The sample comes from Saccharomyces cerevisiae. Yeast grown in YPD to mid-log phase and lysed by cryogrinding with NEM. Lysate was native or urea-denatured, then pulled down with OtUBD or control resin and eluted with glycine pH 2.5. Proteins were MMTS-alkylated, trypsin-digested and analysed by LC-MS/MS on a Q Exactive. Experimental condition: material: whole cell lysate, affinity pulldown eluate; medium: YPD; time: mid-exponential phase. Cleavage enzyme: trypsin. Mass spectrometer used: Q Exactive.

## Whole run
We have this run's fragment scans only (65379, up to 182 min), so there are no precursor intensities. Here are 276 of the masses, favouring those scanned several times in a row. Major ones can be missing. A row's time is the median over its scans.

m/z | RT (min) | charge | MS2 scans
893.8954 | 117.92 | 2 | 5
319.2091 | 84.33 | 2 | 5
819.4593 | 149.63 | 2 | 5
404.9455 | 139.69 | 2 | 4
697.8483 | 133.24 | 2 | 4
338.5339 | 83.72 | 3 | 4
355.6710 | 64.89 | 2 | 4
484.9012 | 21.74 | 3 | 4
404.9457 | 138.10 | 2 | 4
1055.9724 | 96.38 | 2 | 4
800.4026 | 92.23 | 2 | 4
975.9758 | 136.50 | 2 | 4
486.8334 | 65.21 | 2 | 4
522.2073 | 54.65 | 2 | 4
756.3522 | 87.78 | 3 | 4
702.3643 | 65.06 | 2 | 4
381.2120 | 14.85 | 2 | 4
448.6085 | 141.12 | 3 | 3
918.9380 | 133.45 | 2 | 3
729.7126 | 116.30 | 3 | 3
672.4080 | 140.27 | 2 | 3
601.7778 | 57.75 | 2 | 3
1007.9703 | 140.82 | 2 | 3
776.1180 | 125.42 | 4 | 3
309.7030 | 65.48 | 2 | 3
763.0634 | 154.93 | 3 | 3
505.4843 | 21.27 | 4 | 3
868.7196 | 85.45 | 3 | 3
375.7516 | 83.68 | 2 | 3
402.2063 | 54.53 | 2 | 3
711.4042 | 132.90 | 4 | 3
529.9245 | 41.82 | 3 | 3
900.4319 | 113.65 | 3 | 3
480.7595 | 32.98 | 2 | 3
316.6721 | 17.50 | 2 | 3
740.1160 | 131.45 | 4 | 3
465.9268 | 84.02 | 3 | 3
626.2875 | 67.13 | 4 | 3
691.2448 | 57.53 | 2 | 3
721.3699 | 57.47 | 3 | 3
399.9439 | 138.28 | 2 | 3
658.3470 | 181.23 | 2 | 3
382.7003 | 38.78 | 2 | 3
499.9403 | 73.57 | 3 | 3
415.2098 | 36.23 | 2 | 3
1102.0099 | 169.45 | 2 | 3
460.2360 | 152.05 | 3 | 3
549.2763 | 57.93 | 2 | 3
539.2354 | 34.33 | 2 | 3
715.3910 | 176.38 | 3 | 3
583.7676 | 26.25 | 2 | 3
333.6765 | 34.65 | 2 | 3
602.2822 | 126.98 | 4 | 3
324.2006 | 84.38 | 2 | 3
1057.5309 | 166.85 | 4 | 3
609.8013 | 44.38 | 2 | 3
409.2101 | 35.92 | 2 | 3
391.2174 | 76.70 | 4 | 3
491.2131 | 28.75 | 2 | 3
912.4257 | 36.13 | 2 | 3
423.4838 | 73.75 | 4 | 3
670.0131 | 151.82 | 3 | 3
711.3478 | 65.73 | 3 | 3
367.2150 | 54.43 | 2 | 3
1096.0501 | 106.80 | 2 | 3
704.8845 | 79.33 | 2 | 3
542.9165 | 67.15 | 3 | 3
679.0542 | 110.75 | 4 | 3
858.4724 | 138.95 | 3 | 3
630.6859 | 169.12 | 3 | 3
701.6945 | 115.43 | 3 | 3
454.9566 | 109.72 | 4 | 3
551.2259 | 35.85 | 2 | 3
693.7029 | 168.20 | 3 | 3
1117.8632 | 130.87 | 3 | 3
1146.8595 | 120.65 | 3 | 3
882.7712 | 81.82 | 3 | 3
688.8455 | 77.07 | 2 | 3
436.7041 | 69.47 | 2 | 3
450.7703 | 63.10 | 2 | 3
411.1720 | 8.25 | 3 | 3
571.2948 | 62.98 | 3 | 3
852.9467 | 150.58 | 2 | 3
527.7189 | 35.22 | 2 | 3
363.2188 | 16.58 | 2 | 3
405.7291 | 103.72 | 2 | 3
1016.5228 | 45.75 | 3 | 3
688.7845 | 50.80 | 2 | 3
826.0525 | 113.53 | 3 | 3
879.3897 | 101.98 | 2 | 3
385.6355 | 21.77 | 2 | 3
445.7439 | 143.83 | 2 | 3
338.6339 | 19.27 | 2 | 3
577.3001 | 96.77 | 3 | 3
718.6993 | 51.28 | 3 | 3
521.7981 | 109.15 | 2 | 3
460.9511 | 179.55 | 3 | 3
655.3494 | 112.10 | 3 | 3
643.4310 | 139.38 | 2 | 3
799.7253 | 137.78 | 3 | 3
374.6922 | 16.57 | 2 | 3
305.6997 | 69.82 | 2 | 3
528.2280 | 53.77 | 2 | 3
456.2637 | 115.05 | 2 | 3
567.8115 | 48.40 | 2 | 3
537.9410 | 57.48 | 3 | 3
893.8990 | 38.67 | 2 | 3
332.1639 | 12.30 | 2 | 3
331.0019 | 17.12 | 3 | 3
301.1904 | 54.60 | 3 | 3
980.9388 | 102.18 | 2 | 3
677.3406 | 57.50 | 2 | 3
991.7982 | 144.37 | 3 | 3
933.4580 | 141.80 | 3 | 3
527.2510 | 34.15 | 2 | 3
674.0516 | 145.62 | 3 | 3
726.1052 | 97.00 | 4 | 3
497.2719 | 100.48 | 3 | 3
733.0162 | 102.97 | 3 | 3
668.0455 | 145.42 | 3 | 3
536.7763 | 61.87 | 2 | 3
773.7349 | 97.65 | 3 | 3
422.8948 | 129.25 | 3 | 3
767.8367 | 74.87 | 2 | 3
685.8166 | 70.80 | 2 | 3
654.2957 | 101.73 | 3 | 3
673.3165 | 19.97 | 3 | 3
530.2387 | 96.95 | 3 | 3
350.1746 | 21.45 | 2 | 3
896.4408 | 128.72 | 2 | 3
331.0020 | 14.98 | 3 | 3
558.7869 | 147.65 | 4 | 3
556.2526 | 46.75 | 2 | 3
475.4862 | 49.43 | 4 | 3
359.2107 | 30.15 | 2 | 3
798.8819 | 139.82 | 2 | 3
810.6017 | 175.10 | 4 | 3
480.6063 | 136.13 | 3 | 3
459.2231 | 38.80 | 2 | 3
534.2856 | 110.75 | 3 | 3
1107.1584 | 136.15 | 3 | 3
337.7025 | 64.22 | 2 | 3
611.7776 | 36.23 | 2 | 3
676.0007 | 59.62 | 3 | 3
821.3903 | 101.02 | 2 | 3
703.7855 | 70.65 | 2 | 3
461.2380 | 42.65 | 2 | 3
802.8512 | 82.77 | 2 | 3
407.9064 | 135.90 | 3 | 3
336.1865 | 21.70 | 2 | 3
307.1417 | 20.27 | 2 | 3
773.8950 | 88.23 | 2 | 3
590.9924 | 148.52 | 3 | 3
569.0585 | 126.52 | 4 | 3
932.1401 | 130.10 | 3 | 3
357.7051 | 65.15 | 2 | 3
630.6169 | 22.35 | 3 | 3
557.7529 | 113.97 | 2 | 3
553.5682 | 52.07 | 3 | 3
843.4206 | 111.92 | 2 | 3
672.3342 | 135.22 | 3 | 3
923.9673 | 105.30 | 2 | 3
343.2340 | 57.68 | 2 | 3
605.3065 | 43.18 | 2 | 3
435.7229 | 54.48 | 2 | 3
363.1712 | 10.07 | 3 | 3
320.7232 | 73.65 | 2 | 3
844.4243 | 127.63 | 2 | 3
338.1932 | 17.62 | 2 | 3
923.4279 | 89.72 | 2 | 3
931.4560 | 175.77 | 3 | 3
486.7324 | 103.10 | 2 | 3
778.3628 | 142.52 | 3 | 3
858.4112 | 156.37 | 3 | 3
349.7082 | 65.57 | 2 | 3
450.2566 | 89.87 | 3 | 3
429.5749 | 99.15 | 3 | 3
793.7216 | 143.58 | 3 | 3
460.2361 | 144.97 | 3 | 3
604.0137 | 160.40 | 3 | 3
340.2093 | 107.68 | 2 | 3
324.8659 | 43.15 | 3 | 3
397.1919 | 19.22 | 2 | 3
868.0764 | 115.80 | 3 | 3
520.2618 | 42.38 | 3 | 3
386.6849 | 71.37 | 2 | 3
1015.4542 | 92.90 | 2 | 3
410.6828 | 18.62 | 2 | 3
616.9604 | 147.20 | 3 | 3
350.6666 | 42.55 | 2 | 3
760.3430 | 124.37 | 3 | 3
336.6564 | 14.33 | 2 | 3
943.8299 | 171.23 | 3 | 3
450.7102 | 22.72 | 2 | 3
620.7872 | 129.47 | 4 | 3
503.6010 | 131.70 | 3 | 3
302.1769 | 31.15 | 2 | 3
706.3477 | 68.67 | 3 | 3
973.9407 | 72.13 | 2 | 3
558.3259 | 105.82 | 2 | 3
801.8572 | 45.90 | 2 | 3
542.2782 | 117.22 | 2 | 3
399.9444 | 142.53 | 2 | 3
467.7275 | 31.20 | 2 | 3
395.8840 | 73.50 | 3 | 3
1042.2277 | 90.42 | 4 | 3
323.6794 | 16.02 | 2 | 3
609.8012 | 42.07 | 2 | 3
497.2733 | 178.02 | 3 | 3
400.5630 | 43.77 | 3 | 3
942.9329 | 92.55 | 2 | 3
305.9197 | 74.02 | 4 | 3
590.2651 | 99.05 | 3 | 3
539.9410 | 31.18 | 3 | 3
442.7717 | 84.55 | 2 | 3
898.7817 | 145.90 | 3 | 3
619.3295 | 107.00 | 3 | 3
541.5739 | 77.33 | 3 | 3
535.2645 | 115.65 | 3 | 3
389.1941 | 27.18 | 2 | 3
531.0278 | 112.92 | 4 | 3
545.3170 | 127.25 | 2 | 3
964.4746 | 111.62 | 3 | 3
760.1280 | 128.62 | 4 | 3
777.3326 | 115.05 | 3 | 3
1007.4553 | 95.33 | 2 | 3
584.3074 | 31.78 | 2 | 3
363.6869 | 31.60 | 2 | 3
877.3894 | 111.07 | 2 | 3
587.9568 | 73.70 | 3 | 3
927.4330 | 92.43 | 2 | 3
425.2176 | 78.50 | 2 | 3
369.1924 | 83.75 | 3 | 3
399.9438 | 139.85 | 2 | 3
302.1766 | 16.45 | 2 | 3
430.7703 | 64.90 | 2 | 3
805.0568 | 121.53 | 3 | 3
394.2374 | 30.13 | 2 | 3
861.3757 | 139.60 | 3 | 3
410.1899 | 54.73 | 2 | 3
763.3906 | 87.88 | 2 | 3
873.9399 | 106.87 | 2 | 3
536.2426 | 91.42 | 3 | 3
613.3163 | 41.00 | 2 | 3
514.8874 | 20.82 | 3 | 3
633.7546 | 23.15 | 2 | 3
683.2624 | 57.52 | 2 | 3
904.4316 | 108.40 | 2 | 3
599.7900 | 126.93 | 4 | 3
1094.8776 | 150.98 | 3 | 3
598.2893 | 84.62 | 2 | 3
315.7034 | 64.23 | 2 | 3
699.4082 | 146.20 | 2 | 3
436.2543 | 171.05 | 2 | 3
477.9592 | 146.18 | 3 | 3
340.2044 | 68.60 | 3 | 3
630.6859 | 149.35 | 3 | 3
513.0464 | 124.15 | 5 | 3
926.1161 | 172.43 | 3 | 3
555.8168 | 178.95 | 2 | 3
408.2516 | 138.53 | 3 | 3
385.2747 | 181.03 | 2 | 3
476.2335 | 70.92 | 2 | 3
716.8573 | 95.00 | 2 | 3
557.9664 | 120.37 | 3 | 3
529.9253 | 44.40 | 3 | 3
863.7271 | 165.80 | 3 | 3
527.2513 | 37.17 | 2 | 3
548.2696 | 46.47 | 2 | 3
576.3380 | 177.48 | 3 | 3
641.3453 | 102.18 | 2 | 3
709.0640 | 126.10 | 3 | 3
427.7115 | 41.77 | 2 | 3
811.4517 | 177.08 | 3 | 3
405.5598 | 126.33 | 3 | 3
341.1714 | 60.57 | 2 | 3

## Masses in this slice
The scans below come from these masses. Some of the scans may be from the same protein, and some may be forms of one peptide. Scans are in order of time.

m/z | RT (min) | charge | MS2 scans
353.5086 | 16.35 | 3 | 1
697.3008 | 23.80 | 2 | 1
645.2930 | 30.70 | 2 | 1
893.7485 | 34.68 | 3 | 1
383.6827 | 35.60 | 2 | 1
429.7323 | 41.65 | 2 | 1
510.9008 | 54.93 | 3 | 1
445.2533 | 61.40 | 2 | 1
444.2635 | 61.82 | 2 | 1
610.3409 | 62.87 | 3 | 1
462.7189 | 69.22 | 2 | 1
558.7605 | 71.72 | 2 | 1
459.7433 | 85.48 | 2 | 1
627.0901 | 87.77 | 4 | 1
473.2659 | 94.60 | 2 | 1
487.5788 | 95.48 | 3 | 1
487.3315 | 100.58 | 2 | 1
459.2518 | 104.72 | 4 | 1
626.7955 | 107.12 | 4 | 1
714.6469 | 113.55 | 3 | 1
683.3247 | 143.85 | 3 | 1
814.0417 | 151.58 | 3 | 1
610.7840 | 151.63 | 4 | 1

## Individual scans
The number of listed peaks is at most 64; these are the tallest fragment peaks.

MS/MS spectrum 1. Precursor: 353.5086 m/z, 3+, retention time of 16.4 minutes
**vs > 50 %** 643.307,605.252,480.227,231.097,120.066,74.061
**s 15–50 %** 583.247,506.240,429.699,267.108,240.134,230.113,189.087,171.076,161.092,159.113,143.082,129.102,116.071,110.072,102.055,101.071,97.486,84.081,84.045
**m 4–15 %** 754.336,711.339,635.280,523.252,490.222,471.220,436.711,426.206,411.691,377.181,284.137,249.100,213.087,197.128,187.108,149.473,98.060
Putative IDs:
1. VSTQHEKET (prob. 0.99)
From: Plasma membrane ATPase 1 (PMA1, P05030)
Identified fragments: 120.066 -> y1, 643.307 -> y5, 436.711 -> y7^2, 480.227 -> y8^2, 187.108 -> b2, 102.055 -> y1-H2O, 231.097 -> y2-H2O, 754.336 -> y6-NH3, 377.181 -> y6-H2O^2, 471.220 -> y8-H2O^2, 159.113 -> a2, 161.092 -> internal-ST-CO, 171.076 -> internal-ST-H2O, 189.087 -> internal-ST, 230.113 -> internal-TQ, 249.100 -> internal-HE-H2O, 267.108 -> internal-HE, 74.061 -> imm. T, 84.045 -> imm. E-H2O, 84.081 -> imm. K-NH3, 101.071 -> imm. Q, 110.072 -> imm. H

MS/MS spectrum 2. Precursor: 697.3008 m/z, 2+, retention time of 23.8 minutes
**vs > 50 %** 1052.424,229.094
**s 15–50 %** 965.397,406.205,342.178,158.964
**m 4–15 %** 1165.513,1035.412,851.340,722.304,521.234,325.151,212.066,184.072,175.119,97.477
Putative IDs:
1. NNISNESNN(deam)GSSR (prob. 0.99)
From: Serine/threonine-protein kinase HAL5 (HAL5, P38970)
Identified fragments: 175.119 -> y1, 406.205 -> y4, 521.234 -> y5, 722.304 -> y7, 851.340 -> y8, 965.397 -> y9, 1052.424 -> y10, 1165.513 -> y11, 229.094 -> b2, 342.178 -> b3, 1035.412 -> y10-NH3, 212.066 -> b2-NH3, 325.151 -> b3-NH3

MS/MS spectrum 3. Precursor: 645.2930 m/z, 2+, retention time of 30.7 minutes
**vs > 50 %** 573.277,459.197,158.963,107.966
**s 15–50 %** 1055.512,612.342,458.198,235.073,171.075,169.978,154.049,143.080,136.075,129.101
Putative IDs:
1. SM(ox)DAEQLGHASK (prob. 0.60)
From: Ribonuclease P/MRP protein subunit RPP1 (RPP1, P38786), if the peptide is right
Identified fragments: 612.342 -> y6, 1055.512 -> y10, 235.073 -> b2, 129.101 -> y1-H2O, 171.075 -> b2-CH4SO

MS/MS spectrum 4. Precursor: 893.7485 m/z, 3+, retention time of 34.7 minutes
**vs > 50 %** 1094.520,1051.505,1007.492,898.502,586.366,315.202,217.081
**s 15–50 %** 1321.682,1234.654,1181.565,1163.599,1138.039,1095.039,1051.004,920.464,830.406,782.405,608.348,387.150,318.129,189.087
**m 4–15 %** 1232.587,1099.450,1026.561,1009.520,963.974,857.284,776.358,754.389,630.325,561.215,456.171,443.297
Putative IDs:
1. TDTSSSSSSSSASSVSAHQPTQEKPAK (prob. 0.99)
From: Plasma membrane ATPase 1 (PMA1, P05030)
Identified fragments: 315.202 -> y3, 443.297 -> y4, 898.502 -> y8, 1026.561 -> y9, 1163.599 -> y10, 1234.654 -> y11, 1321.682 -> y12, 754.389 -> y14^2, 920.464 -> y18^2, 963.974 -> y19^2, 1007.492 -> y20^2, 1051.004 -> y21^2, 1094.520 -> y22^2, 1138.039 -> y23^2, 1181.565 -> y24^2, 217.081 -> b2, 318.129 -> b3, 1009.520 -> y9-NH3, 387.150 -> b4-H2O, 561.215 -> b6-H2O, 189.087 -> a2, 1051.505 -> y21^2 isotope

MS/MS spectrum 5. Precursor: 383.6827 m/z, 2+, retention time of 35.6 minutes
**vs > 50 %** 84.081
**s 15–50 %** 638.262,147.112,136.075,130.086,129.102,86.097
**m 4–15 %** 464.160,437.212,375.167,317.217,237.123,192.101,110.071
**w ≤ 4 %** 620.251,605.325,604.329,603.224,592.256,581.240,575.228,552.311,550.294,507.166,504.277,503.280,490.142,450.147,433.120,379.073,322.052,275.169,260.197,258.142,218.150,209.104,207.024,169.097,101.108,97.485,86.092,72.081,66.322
Putative IDs:
1. KGC(mmts)DGLK (prob. 0.99)
From: Asparagine--tRNA ligase, cytoplasmic (DED81, P38707)
Identified fragments: 147.112 -> y1, 260.197 -> y2, 317.217 -> y3, 581.240 -> y5, 638.262 -> y6, 450.147 -> b4, 507.166 -> b5, 620.251 -> b6, 129.102 -> y1-H2O, 130.086 -> y1-NH3, 169.097 -> b2-NH3, 433.120 -> b4-NH3, 490.142 -> b5-NH3, 603.224 -> b6-NH3, 101.108 -> a1, 592.256 -> a6, 375.167 -> precursor-NH3^2, 322.052 -> internal-GC(mmts)D, 379.073 -> internal-GC(mmts)DG, 84.081 -> imm. K-NH3, 86.097 -> imm. L/I

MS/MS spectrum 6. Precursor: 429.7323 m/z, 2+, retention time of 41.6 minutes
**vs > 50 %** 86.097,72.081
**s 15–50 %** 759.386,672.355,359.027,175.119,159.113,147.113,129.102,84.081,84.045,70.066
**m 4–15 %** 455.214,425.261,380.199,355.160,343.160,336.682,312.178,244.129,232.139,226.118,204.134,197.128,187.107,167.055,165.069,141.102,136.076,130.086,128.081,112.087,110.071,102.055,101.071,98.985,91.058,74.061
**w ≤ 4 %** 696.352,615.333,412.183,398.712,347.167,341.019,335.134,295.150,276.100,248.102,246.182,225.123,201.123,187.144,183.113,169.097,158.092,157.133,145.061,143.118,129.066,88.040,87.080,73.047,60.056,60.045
Putative IDs:
1. VSGW(kyn)IHR (prob. 0.90)
From: Asparagine--tRNA ligase, cytoplasmic (DED81, P38707)
Identified fragments: 175.119 -> y1, 312.178 -> y2, 425.261 -> y3, 615.333 -> y4, 672.355 -> y5, 336.682 -> y5^2, 759.386 -> y6, 380.199 -> y6^2, 187.107 -> b2, 244.129 -> b3, 158.092 -> y1-NH3, 295.150 -> y2-NH3, 169.097 -> b2-H2O, 226.118 -> b3-H2O, 159.113 -> a2, 145.061 -> internal-SG, 248.102 -> internal-GW(kyn), 335.134 -> internal-SGW(kyn), 60.045 -> imm. S, 72.081 -> imm. V, 86.097 -> imm. L/I, 110.071 -> imm. H, 112.087 -> imm. R-NH3

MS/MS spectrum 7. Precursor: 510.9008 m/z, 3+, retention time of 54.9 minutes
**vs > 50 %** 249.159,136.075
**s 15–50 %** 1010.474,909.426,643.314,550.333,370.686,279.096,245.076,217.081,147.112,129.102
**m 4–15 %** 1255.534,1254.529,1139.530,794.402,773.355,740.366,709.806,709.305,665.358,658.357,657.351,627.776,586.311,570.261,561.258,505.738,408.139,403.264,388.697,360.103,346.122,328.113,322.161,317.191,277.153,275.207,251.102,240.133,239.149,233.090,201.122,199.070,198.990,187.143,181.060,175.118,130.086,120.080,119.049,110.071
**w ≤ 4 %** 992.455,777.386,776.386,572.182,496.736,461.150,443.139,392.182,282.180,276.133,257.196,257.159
Putative IDs:
1. LYDETDEDFQKK (prob. 0.90)
From: Protein-lysine N-methyltransferase EFM5 (EFM5, P53200)
Identified fragments: 147.112 -> y1, 275.207 -> y2, 403.264 -> y3, 550.333 -> y4, 665.358 -> y5, 794.402 -> y6, 909.426 -> y7, 1010.474 -> y8, 505.738 -> y8^2, 570.261 -> y9^2, 1254.529 -> y10, 627.776 -> y10^2, 709.305 -> y11^2, 277.153 -> b2, 392.182 -> b3, 129.102 -> y1-H2O, 130.086 -> y1-NH3, 257.196 -> y2-H2O, 776.386 -> y6-H2O, 388.697 -> y6-H2O^2, 992.455 -> y8-H2O, 496.736 -> y8-H2O^2, 561.258 -> y9-H2O^2, 249.159 -> a2, 199.070 -> internal-TD-H2O, 217.081 -> internal-TD, 245.076 -> internal-DE, 251.102 -> internal-YD-CO, 257.159 -> internal-QK, 276.133 -> internal-FQ, 279.096 -> internal-YD, 328.113 -> internal-DET-H2O, 346.122 -> internal-DET, 360.103 -> internal-DED, 408.139 -> internal-YDE, 461.150 -> internal-DETD, 120.080 -> imm. F, 136.075 -> imm. Y, 709.806 -> y11^2 isotope, 1255.534 -> y10 isotope

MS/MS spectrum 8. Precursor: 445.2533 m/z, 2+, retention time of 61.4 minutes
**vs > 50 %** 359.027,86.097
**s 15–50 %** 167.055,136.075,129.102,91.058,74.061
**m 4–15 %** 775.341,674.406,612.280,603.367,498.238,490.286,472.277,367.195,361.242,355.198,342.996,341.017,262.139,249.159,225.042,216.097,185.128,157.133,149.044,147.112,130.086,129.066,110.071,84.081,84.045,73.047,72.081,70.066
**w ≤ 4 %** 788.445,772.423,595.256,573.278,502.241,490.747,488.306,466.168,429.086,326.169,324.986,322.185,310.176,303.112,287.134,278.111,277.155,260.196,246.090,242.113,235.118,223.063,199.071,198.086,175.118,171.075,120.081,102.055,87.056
Putative IDs:
1. TNALETLK (prob. 0.99)
From: ATP-dependent RNA helicase MAK5 (MAK5, P38112)
Identified fragments: 147.112 -> y1, 260.196 -> y2, 361.242 -> y3, 490.286 -> y4, 603.367 -> y5, 674.406 -> y6, 788.445 -> y7, 216.097 -> b2, 287.134 -> b3, 129.102 -> y1-H2O, 130.086 -> y1-NH3, 472.277 -> y4-H2O, 198.086 -> b2-H2O, 199.071 -> b2-NH3, 74.061 -> a1, 84.045 -> imm. E-H2O, 84.081 -> imm. K-NH3, 86.097 -> imm. L/I, 87.056 -> imm. N, 102.055 -> imm. E

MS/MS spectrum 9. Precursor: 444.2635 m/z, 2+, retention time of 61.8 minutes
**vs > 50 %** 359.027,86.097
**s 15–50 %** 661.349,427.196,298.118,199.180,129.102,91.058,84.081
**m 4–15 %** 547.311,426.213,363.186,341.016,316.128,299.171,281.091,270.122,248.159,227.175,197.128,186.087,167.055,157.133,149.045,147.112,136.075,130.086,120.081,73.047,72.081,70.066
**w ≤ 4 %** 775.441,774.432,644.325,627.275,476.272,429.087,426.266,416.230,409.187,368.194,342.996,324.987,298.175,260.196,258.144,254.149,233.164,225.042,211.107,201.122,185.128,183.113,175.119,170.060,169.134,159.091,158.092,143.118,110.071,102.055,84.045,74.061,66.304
Putative IDs:
1. LINALSEK (prob. 0.99)
From: Serine/threonine-protein kinase HAL5 (HAL5, P38970)
Identified fragments: 147.112 -> y1, 363.186 -> y3, 476.272 -> y4, 547.311 -> y5, 661.349 -> y6, 774.432 -> y7, 227.175 -> b2, 129.102 -> y1-H2O, 130.086 -> y1-NH3, 258.144 -> y2-H2O, 644.325 -> y6-NH3, 199.180 -> a2, 299.171 -> internal-INA, 84.045 -> imm. E-H2O, 84.081 -> imm. K-NH3, 86.097 -> imm. L/I, 102.055 -> imm. E

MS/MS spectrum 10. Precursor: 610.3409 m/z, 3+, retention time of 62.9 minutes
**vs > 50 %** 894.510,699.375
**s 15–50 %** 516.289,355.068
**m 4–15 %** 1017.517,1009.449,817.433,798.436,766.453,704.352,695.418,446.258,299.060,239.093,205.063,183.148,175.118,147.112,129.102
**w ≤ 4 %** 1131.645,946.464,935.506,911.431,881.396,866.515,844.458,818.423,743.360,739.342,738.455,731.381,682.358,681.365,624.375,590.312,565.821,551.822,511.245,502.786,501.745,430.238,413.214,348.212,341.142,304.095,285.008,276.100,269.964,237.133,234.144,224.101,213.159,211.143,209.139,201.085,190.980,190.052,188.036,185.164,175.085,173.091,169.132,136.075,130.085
Putative IDs:
1. RPVSIAAAQHVPTAPASR (prob. 0.90)
From: Myosin-5 (MYO5, Q04439)
Identified fragments: 175.118 -> y1, 430.238 -> y4, 699.375 -> y7, 798.436 -> y8, 935.506 -> y9, 624.375 -> b6, 695.418 -> b7, 348.212 -> b7^2, 766.453 -> b8, 894.510 -> b9, 516.289 -> b10^2, 565.821 -> b11^2, 413.214 -> y4-NH3, 681.365 -> y7-H2O, 237.133 -> b2-NH3, 738.455 -> a8, 866.515 -> a9, 173.091 -> internal-TA

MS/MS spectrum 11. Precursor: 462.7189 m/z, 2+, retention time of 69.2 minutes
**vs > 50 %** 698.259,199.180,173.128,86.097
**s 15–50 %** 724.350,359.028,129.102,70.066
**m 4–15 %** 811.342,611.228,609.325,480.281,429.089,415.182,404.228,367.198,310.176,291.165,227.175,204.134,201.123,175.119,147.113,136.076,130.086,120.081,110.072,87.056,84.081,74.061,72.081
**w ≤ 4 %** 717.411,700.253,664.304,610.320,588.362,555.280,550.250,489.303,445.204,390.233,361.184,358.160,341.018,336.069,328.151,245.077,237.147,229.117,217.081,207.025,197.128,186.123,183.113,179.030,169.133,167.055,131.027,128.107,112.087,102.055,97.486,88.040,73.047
Putative IDs:
1. LISC(mmts)TGER (prob. 0.98)
From: Protein-lysine N-methyltransferase EFM5 (EFM5, P53200)
Identified fragments: 175.119 -> y1, 361.184 -> y3, 611.228 -> y5, 698.259 -> y6, 811.342 -> y7, 227.175 -> b2, 445.204 -> y4-NH3, 199.180 -> a2, 74.061 -> imm. T, 86.097 -> imm. L/I, 102.055 -> imm. E, 112.087 -> imm. R-NH3

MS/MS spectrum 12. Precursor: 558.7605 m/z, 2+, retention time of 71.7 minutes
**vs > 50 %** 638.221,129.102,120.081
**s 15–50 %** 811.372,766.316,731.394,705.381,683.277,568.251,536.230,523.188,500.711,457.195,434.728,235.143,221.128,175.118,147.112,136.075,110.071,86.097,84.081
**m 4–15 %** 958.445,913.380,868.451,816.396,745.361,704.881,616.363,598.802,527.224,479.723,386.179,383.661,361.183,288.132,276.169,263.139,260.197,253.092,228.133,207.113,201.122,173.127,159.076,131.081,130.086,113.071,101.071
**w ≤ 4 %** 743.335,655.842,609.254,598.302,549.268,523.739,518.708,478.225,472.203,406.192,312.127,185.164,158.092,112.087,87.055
Putative IDs: none found

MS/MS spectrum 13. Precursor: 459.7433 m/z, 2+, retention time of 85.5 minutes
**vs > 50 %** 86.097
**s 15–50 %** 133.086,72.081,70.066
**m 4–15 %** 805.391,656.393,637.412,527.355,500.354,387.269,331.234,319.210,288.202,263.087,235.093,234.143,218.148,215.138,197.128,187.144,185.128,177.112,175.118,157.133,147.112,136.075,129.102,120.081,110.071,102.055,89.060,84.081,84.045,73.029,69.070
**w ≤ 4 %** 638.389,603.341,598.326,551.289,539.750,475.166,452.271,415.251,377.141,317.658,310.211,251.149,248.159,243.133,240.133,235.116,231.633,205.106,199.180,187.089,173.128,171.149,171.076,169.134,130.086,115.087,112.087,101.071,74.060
Putative IDs:
1. IC(mmts)EPVLAK (prob. 0.99)
From: ATP-dependent RNA helicase MAK5 (MAK5, P38112)
Identified fragments: 147.112 -> y1, 218.148 -> y2, 331.234 -> y3, 527.355 -> y5, 656.393 -> y6, 805.391 -> y7, 263.087 -> b2, 129.102 -> y1-H2O, 130.086 -> y1-NH3, 638.389 -> y6-H2O, 235.093 -> a2, 157.133 -> internal-LA-CO, 169.134 -> internal-PV-CO, 185.128 -> internal-LA, 197.128 -> internal-PV, 310.211 -> internal-PVL, 475.166 -> internal-C(mmts)EPV, 70.066 -> imm. P, 72.081 -> imm. V, 84.045 -> imm. E-H2O, 84.081 -> imm. K-NH3, 86.097 -> imm. L/I, 102.055 -> imm. E

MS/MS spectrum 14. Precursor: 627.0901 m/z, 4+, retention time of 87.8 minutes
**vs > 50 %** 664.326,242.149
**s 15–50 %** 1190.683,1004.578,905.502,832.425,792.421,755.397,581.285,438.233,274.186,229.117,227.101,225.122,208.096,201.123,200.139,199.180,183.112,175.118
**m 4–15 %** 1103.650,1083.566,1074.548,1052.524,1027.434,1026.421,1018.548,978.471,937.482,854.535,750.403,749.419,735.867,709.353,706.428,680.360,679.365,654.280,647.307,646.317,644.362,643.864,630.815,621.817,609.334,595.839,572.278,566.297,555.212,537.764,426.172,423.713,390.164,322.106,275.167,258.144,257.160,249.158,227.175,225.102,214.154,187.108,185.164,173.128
Putative IDs:
1. LQVESSNHIGIHSVVIKPEYQK (prob. 0.99)
From: Polyamine N-acetyltransferase 1 (PAA1, Q12447)
Identified fragments: 275.167 -> y2, 438.233 -> y3, 664.326 -> y5, 792.421 -> y6, 905.502 -> y7, 1004.578 -> y8, 1103.650 -> y9, 1190.683 -> y10, 595.839 -> y10^2, 749.419 -> y13^2, 1018.548 -> y18^2, 679.365 -> y18^3, 755.397 -> y20^3, 242.149 -> b2, 257.160 -> y2-H2O, 258.144 -> y2-NH3, 646.317 -> y5-H2O, 647.307 -> y5-NH3, 1074.548 -> y19-NH3^2, 225.122 -> b2-NH3, 214.154 -> a2, 187.108 -> internal-SV, 201.123 -> internal-VE-CO, 227.101 -> internal-PE, 229.117 -> internal-VE, 390.164 -> internal-PEY, 426.172 -> internal-SSNH

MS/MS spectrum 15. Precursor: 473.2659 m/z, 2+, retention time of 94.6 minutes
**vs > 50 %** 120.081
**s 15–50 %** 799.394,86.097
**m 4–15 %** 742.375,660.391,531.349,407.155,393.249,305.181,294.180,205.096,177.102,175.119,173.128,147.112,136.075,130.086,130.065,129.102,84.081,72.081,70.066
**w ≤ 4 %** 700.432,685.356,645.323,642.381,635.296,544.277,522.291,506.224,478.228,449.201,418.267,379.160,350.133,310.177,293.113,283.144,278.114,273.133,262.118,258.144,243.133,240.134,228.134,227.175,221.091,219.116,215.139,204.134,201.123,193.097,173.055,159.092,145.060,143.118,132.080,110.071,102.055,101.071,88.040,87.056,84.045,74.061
Putative IDs:
1. DGIELITGK (prob. 0.99)
From: Large ribosomal subunit protein mL44 (MRPL3, P36516)
Identified fragments: 147.112 -> y1, 204.134 -> y2, 305.181 -> y3, 418.267 -> y4, 531.349 -> y5, 660.391 -> y6, 173.055 -> b2, 129.102 -> y1-H2O, 130.086 -> y1-NH3, 201.123 -> y4-NH3^2, 642.381 -> y6-H2O, 88.040 -> a1, 145.060 -> a2, 258.144 -> a3, 74.061 -> imm. T, 84.045 -> imm. E-H2O, 84.081 -> imm. K-NH3, 86.097 -> imm. L/I, 102.055 -> imm. E
Another precursor seems to contribute: FGGYEVFK [z=2] - 205.096 -> b2, 262.118 -> b3, 294.180 -> y2, 393.249 -> y3, 522.291 -> y4, 685.356 -> y5, 742.375 -> y6, 799.394 -> y7

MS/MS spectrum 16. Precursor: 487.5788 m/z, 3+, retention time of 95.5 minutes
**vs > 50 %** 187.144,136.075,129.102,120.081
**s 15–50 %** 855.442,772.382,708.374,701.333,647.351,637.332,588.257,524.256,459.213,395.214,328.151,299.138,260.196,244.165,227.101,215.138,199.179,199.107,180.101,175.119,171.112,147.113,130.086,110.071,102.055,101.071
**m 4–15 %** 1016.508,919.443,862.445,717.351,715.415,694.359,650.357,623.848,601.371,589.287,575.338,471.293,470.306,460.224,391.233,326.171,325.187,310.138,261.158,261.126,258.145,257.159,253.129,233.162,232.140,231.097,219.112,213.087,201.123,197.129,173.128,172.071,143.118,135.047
Putative IDs:
1. TPETLFALEHM(ox)R (prob. 0.99)
From: Myosin-5 (MYO5, Q04439)
Identified fragments: 175.119 -> y1, 459.213 -> y3, 588.257 -> y4, 701.333 -> y5, 772.382 -> y6, 919.443 -> y7, 460.224 -> y7^2, 199.107 -> b2, 328.151 -> b3, 395.214 -> y3-CH4SO, 524.256 -> y4-CH4SO, 708.374 -> y6-CH4SO, 855.442 -> y7-CH4SO, 310.138 -> b3-H2O, 171.112 -> a2, 102.055 -> imm. E, 110.071 -> imm. H, 120.081 -> imm. F

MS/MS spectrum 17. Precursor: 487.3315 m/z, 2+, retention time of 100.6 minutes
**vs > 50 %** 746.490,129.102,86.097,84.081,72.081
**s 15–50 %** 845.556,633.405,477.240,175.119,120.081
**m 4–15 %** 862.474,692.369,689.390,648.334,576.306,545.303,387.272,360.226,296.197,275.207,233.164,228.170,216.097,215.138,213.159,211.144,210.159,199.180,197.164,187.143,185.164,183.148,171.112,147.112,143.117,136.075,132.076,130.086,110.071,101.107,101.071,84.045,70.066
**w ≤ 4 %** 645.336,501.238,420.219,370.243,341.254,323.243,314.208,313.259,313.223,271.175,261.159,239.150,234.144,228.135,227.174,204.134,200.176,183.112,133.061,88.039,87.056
Putative IDs:
1. KVIFVVLR (prob. 0.99)
From: Asparagine--tRNA ligase, cytoplasmic (DED81, P38707)
Identified fragments: 175.119 -> y1, 387.272 -> y3, 633.405 -> y5, 746.490 -> y6, 845.556 -> y7, 228.170 -> b2, 341.254 -> b3, 271.175 -> y2-NH3, 370.243 -> y3-NH3, 210.159 -> b2-H2O, 211.144 -> b2-NH3, 323.243 -> b3-H2O, 101.107 -> a1, 200.176 -> a2, 313.259 -> a3, 185.164 -> internal-VI-CO, 213.159 -> internal-VI, 233.164 -> internal-IF-CO, 261.159 -> internal-IF, 360.226 -> internal-VIF, 72.081 -> imm. V, 84.081 -> imm. K-NH3, 86.097 -> imm. L/I, 120.081 -> imm. F

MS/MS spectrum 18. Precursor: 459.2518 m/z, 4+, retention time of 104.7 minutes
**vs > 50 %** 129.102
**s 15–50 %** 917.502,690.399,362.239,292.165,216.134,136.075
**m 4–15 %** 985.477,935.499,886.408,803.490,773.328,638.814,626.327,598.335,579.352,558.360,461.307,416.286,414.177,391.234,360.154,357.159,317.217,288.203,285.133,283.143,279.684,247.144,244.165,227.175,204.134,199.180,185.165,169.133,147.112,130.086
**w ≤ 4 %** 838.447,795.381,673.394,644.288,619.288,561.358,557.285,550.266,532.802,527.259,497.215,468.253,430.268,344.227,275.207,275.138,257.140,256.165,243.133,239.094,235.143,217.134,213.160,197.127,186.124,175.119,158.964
Putative IDs:
1. YKVLEFHPFDPVSKK (prob. 0.99)
From: Plasma membrane ATPase 1 (PMA1, P05030) (or a close relative)
Identified fragments: 147.112 -> y1, 275.207 -> y2, 362.239 -> y3, 461.307 -> y4, 558.360 -> y5, 279.684 -> y5^2, 673.394 -> y6, 292.165 -> b2, 391.234 -> b3, 638.814 -> b10^2, 129.102 -> y1-H2O, 130.086 -> y1-NH3, 344.227 -> y3-H2O, 275.138 -> b2-NH3, 917.502 -> precursor^2, 360.154 -> internal-PFD, 414.177 -> internal-EFH, 497.215 -> internal-HPFD, 527.259 -> internal-LEFH, 136.075 -> imm. Y

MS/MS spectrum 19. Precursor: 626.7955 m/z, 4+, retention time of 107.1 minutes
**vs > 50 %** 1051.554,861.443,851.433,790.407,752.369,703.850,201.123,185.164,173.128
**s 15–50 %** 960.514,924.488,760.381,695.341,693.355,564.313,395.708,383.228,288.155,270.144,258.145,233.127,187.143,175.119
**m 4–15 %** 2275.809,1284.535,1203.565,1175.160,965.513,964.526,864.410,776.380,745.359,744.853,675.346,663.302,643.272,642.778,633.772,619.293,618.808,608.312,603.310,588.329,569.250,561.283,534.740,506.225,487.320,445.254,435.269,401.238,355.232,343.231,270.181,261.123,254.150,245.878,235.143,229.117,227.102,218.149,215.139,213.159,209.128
Putative IDs:
1. HVHFQSGAM(ox)GSEPYVAPEEFIR (prob. 0.99)
From: Serine/threonine-protein kinase HAL5 (HAL5, P38970)
Identified fragments: 175.119 -> y1, 435.269 -> y3, 564.313 -> y4, 693.355 -> y5, 790.407 -> y6, 395.708 -> y6^2, 861.443 -> y7, 960.514 -> y8, 675.346 -> y11^2, 864.410 -> b8, 506.225 -> b9^2, 534.740 -> b10^2, 1284.535 -> b12, 642.778 -> b12^2, 569.250 -> b11-H2O^2, 633.772 -> b12-H2O^2

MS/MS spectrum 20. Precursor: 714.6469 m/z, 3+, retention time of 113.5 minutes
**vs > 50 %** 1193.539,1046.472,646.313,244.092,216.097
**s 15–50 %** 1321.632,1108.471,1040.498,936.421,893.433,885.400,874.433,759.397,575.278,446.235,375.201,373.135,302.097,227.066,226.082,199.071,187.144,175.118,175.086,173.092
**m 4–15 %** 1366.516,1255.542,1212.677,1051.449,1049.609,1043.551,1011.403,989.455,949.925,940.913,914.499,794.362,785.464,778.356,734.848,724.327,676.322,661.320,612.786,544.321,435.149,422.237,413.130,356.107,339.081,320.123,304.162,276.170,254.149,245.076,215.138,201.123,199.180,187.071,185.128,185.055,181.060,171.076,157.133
Putative IDs:
1. NEEGEDFKFGDDIAEAAER (prob. 0.99)
From: Asparagine--tRNA ligase, cytoplasmic (DED81, P38707)
Identified fragments: 175.118 -> y1, 304.162 -> y2, 375.201 -> y3, 446.235 -> y4, 575.278 -> y5, 646.313 -> y6, 759.397 -> y7, 874.433 -> y8, 989.455 -> y9, 1046.472 -> y10, 1193.539 -> y11, 1321.632 -> y12, 661.320 -> y12^2, 734.848 -> y13^2, 885.400 -> y16^2, 949.925 -> y17^2, 244.092 -> b2, 373.135 -> b3, 940.913 -> y17-H2O^2, 226.082 -> b2-H2O, 227.066 -> b2-NH3, 356.107 -> b3-NH3, 413.130 -> b4-NH3, 1366.516 -> b12-NH3, 216.097 -> a2, 157.133 -> internal-IA-CO, 185.128 -> internal-IA, 187.071 -> internal-EG, 245.076 -> internal-ED, 276.170 -> internal-FK, 302.097 -> internal-GED, 320.123 -> internal-FGD, 435.149 -> internal-FGDD

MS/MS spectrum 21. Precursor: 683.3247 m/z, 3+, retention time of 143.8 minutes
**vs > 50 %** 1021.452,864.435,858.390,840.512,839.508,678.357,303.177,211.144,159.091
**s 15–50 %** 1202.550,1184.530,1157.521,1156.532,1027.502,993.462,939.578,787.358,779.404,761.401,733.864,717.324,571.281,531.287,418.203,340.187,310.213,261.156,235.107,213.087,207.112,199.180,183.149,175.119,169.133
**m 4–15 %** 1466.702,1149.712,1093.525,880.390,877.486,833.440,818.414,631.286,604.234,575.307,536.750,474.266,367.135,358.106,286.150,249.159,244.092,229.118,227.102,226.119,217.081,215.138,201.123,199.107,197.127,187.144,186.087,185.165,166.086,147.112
Putative IDs:
1. REGIDTDAYYWFIDQR (prob. 0.99)
From: Asparagine--tRNA ligase, cytoplasmic (DED81, P38707)
Identified fragments: 175.119 -> y1, 303.177 -> y2, 418.203 -> y3, 531.287 -> y4, 678.357 -> y5, 864.435 -> y6, 1027.502 -> y7, 631.286 -> y15^3, 286.150 -> b2, 571.281 -> b5, 787.358 -> b7, 858.390 -> b8, 1021.452 -> b9, 1184.530 -> b10, 993.462 -> a9, 1156.532 -> a10, 159.091 -> imm. W

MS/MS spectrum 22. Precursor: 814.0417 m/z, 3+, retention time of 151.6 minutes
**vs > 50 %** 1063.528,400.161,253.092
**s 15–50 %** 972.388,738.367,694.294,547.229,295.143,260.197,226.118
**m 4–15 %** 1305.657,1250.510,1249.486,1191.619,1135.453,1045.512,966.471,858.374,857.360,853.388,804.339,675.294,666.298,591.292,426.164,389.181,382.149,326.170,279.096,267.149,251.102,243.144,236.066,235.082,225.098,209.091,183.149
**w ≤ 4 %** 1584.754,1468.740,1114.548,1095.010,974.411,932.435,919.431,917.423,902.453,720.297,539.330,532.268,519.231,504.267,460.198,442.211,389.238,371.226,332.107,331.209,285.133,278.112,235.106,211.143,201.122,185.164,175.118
Putative IDs:
1. DHFFFYDYNKPLDFSDEIK (prob. 0.99)
From: Protein-lysine N-methyltransferase EFM5 (EFM5, P53200)
Identified fragments: 260.197 -> y2, 389.238 -> y3, 504.267 -> y4, 591.292 -> y5, 738.367 -> y6, 853.388 -> y7, 966.471 -> y8, 1063.528 -> y9, 532.268 -> y9^2, 1191.619 -> y10, 1305.657 -> y11, 1468.740 -> y12, 253.092 -> b2, 400.161 -> b3, 547.229 -> b4, 694.294 -> b5, 857.360 -> b6, 972.388 -> b7, 1135.453 -> b8, 1249.486 -> b9, 371.226 -> y3-H2O, 1045.512 -> y9-H2O, 235.082 -> b2-H2O, 382.149 -> b3-H2O, 225.098 -> a2, 519.231 -> a4, 666.298 -> a5, 183.149 -> internal-PL-CO, 211.143 -> internal-PL, 235.106 -> internal-FS, 243.144 -> internal-NK, 251.102 -> internal-YD-CO, 267.149 -> internal-FF-CO, 278.112 -> internal-YN, 279.096 -> internal-YD, 285.133 -> internal-HF, 295.143 -> internal-FF, 326.170 -> internal-PLD, 332.107 -> internal-SDE, 426.164 -> internal-FYD, 442.211 -> internal-FFF, 675.294 -> internal-PLDFSD

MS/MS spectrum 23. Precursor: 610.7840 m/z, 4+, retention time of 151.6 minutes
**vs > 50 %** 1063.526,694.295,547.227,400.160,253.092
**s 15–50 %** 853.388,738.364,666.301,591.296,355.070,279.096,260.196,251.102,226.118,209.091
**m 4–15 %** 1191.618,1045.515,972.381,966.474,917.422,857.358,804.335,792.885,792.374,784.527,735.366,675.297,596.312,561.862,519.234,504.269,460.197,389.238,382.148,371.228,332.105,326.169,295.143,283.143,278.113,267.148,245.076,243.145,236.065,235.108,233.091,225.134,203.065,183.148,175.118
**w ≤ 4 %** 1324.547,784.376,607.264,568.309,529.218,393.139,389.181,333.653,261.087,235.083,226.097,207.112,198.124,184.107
The same neutral mass as scan 22, at another charge and at about the same time. Recurring here: that scan's y3, y4, y5, y6, y7, y8, y9 and y10.
Putative IDs:
1. DHFFFYDYNKPLDFSDEIK (prob. 0.99)
From: Protein-lysine N-methyltransferase EFM5 (EFM5, P53200)
Identified fragments: 260.196 -> y2, 389.238 -> y3, 504.269 -> y4, 591.296 -> y5, 738.364 -> y6, 853.388 -> y7, 966.474 -> y8, 1063.526 -> y9, 1191.618 -> y10, 596.312 -> y10^2, 792.374 -> y13^2, 253.092 -> b2, 400.160 -> b3, 547.227 -> b4, 694.295 -> b5, 857.358 -> b6, 972.381 -> b7, 371.228 -> y3-H2O, 1045.515 -> y9-H2O, 235.083 -> b2-H2O, 382.148 -> b3-H2O, 529.218 -> b4-H2O, 519.234 -> a4, 666.301 -> a5, 203.065 -> internal-SD, 207.112 -> internal-FS-CO, 235.108 -> internal-FS, 243.145 -> internal-NK, 245.076 -> internal-DE, 251.102 -> internal-YD-CO, 267.148 -> internal-FF-CO, 278.113 -> internal-YN, 279.096 -> internal-YD, 295.143 -> internal-FF, 326.169 -> internal-PLD, 332.105 -> internal-SDE, 393.139 -> internal-DYN, 675.297 -> internal-PLDFSD

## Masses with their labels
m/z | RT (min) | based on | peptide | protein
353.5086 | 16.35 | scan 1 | VSTQHEKET | PMA1
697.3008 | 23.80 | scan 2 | NNISNESNN(deam)GSSR | HAL5
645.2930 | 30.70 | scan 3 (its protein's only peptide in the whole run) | SM(ox)DAEQLGHASK (uncertain) | RPP1, if the peptide is right (rests on one peptide)
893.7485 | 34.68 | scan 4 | TDTSSSSSSSSASSVSAHQPTQEKPAK | PMA1
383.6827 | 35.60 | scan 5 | KGC(mmts)DGLK | DED81
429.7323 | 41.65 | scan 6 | VSGW(kyn)IHR | DED81
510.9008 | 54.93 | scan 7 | LYDETDEDFQKK | EFM5
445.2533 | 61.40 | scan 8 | TNALETLK | MAK5
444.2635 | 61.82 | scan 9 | LINALSEK | HAL5
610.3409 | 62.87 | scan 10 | RPVSIAAAQHVPTAPASR | MYO5
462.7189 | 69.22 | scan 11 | LISC(mmts)TGER | EFM5
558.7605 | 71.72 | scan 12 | unassigned | -
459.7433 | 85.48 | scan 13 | IC(mmts)EPVLAK | MAK5
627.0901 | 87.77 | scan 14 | LQVESSNHIGIHSVVIKPEYQK | PAA1
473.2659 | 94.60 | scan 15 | DGIELITGK | MRPL3
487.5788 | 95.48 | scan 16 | TPETLFALEHM(ox)R | MYO5
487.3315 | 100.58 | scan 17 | KVIFVVLR | DED81
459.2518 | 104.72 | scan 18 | YKVLEFHPFDPVSKK | PMA1 (or a close relative)
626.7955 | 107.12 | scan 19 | HVHFQSGAM(ox)GSEPYVAPEEFIR | HAL5
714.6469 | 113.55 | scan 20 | NEEGEDFKFGDDIAEAAER | DED81
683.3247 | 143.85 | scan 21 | REGIDTDAYYWFIDQR | DED81
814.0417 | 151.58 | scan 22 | DHFFFYDYNKPLDFSDEIK | EFM5
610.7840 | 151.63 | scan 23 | DHFFFYDYNKPLDFSDEIK | EFM5

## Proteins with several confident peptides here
- Scans 1, 4 and 18: 3 peptides of Plasma membrane ATPase 1 (PMA1, P05030). These scans cover residues 2-28, 443-457 and 910-918 of its 918 residues. 1 of the peptides could also come from a close relative.
- Scans 2, 9 and 19: 3 peptides of Serine/threonine-protein kinase HAL5 (HAL5, P38970). These scans cover residues 445-452, 635-647 and 720-741 of its 855 residues.
- Scans 5, 6, 17, 20 and 21: 5 peptides of Asparagine--tRNA ligase, cytoplasmic (DED81, P38707). These scans cover residues 69-75, 134-140, 146-153, 413-431 and 497-512 of its 554 residues.
- Scans 7, 11, 22 and 23: 3 peptides of Protein-lysine N-methyltransferase EFM5 (EFM5, P53200). These scans cover residues 39-50, 133-151 and 197-204 of its 248 residues.
- Scans 8 and 13: 2 peptides of ATP-dependent RNA helicase MAK5 (MAK5, P38112). These scans cover residues 266-273 and 759-766 of its 773 residues.
- Scans 10 and 16: 2 peptides of Myosin-5 (MYO5, Q04439). These scans cover residues 703-714 and 989-1006 of its 1219 residues.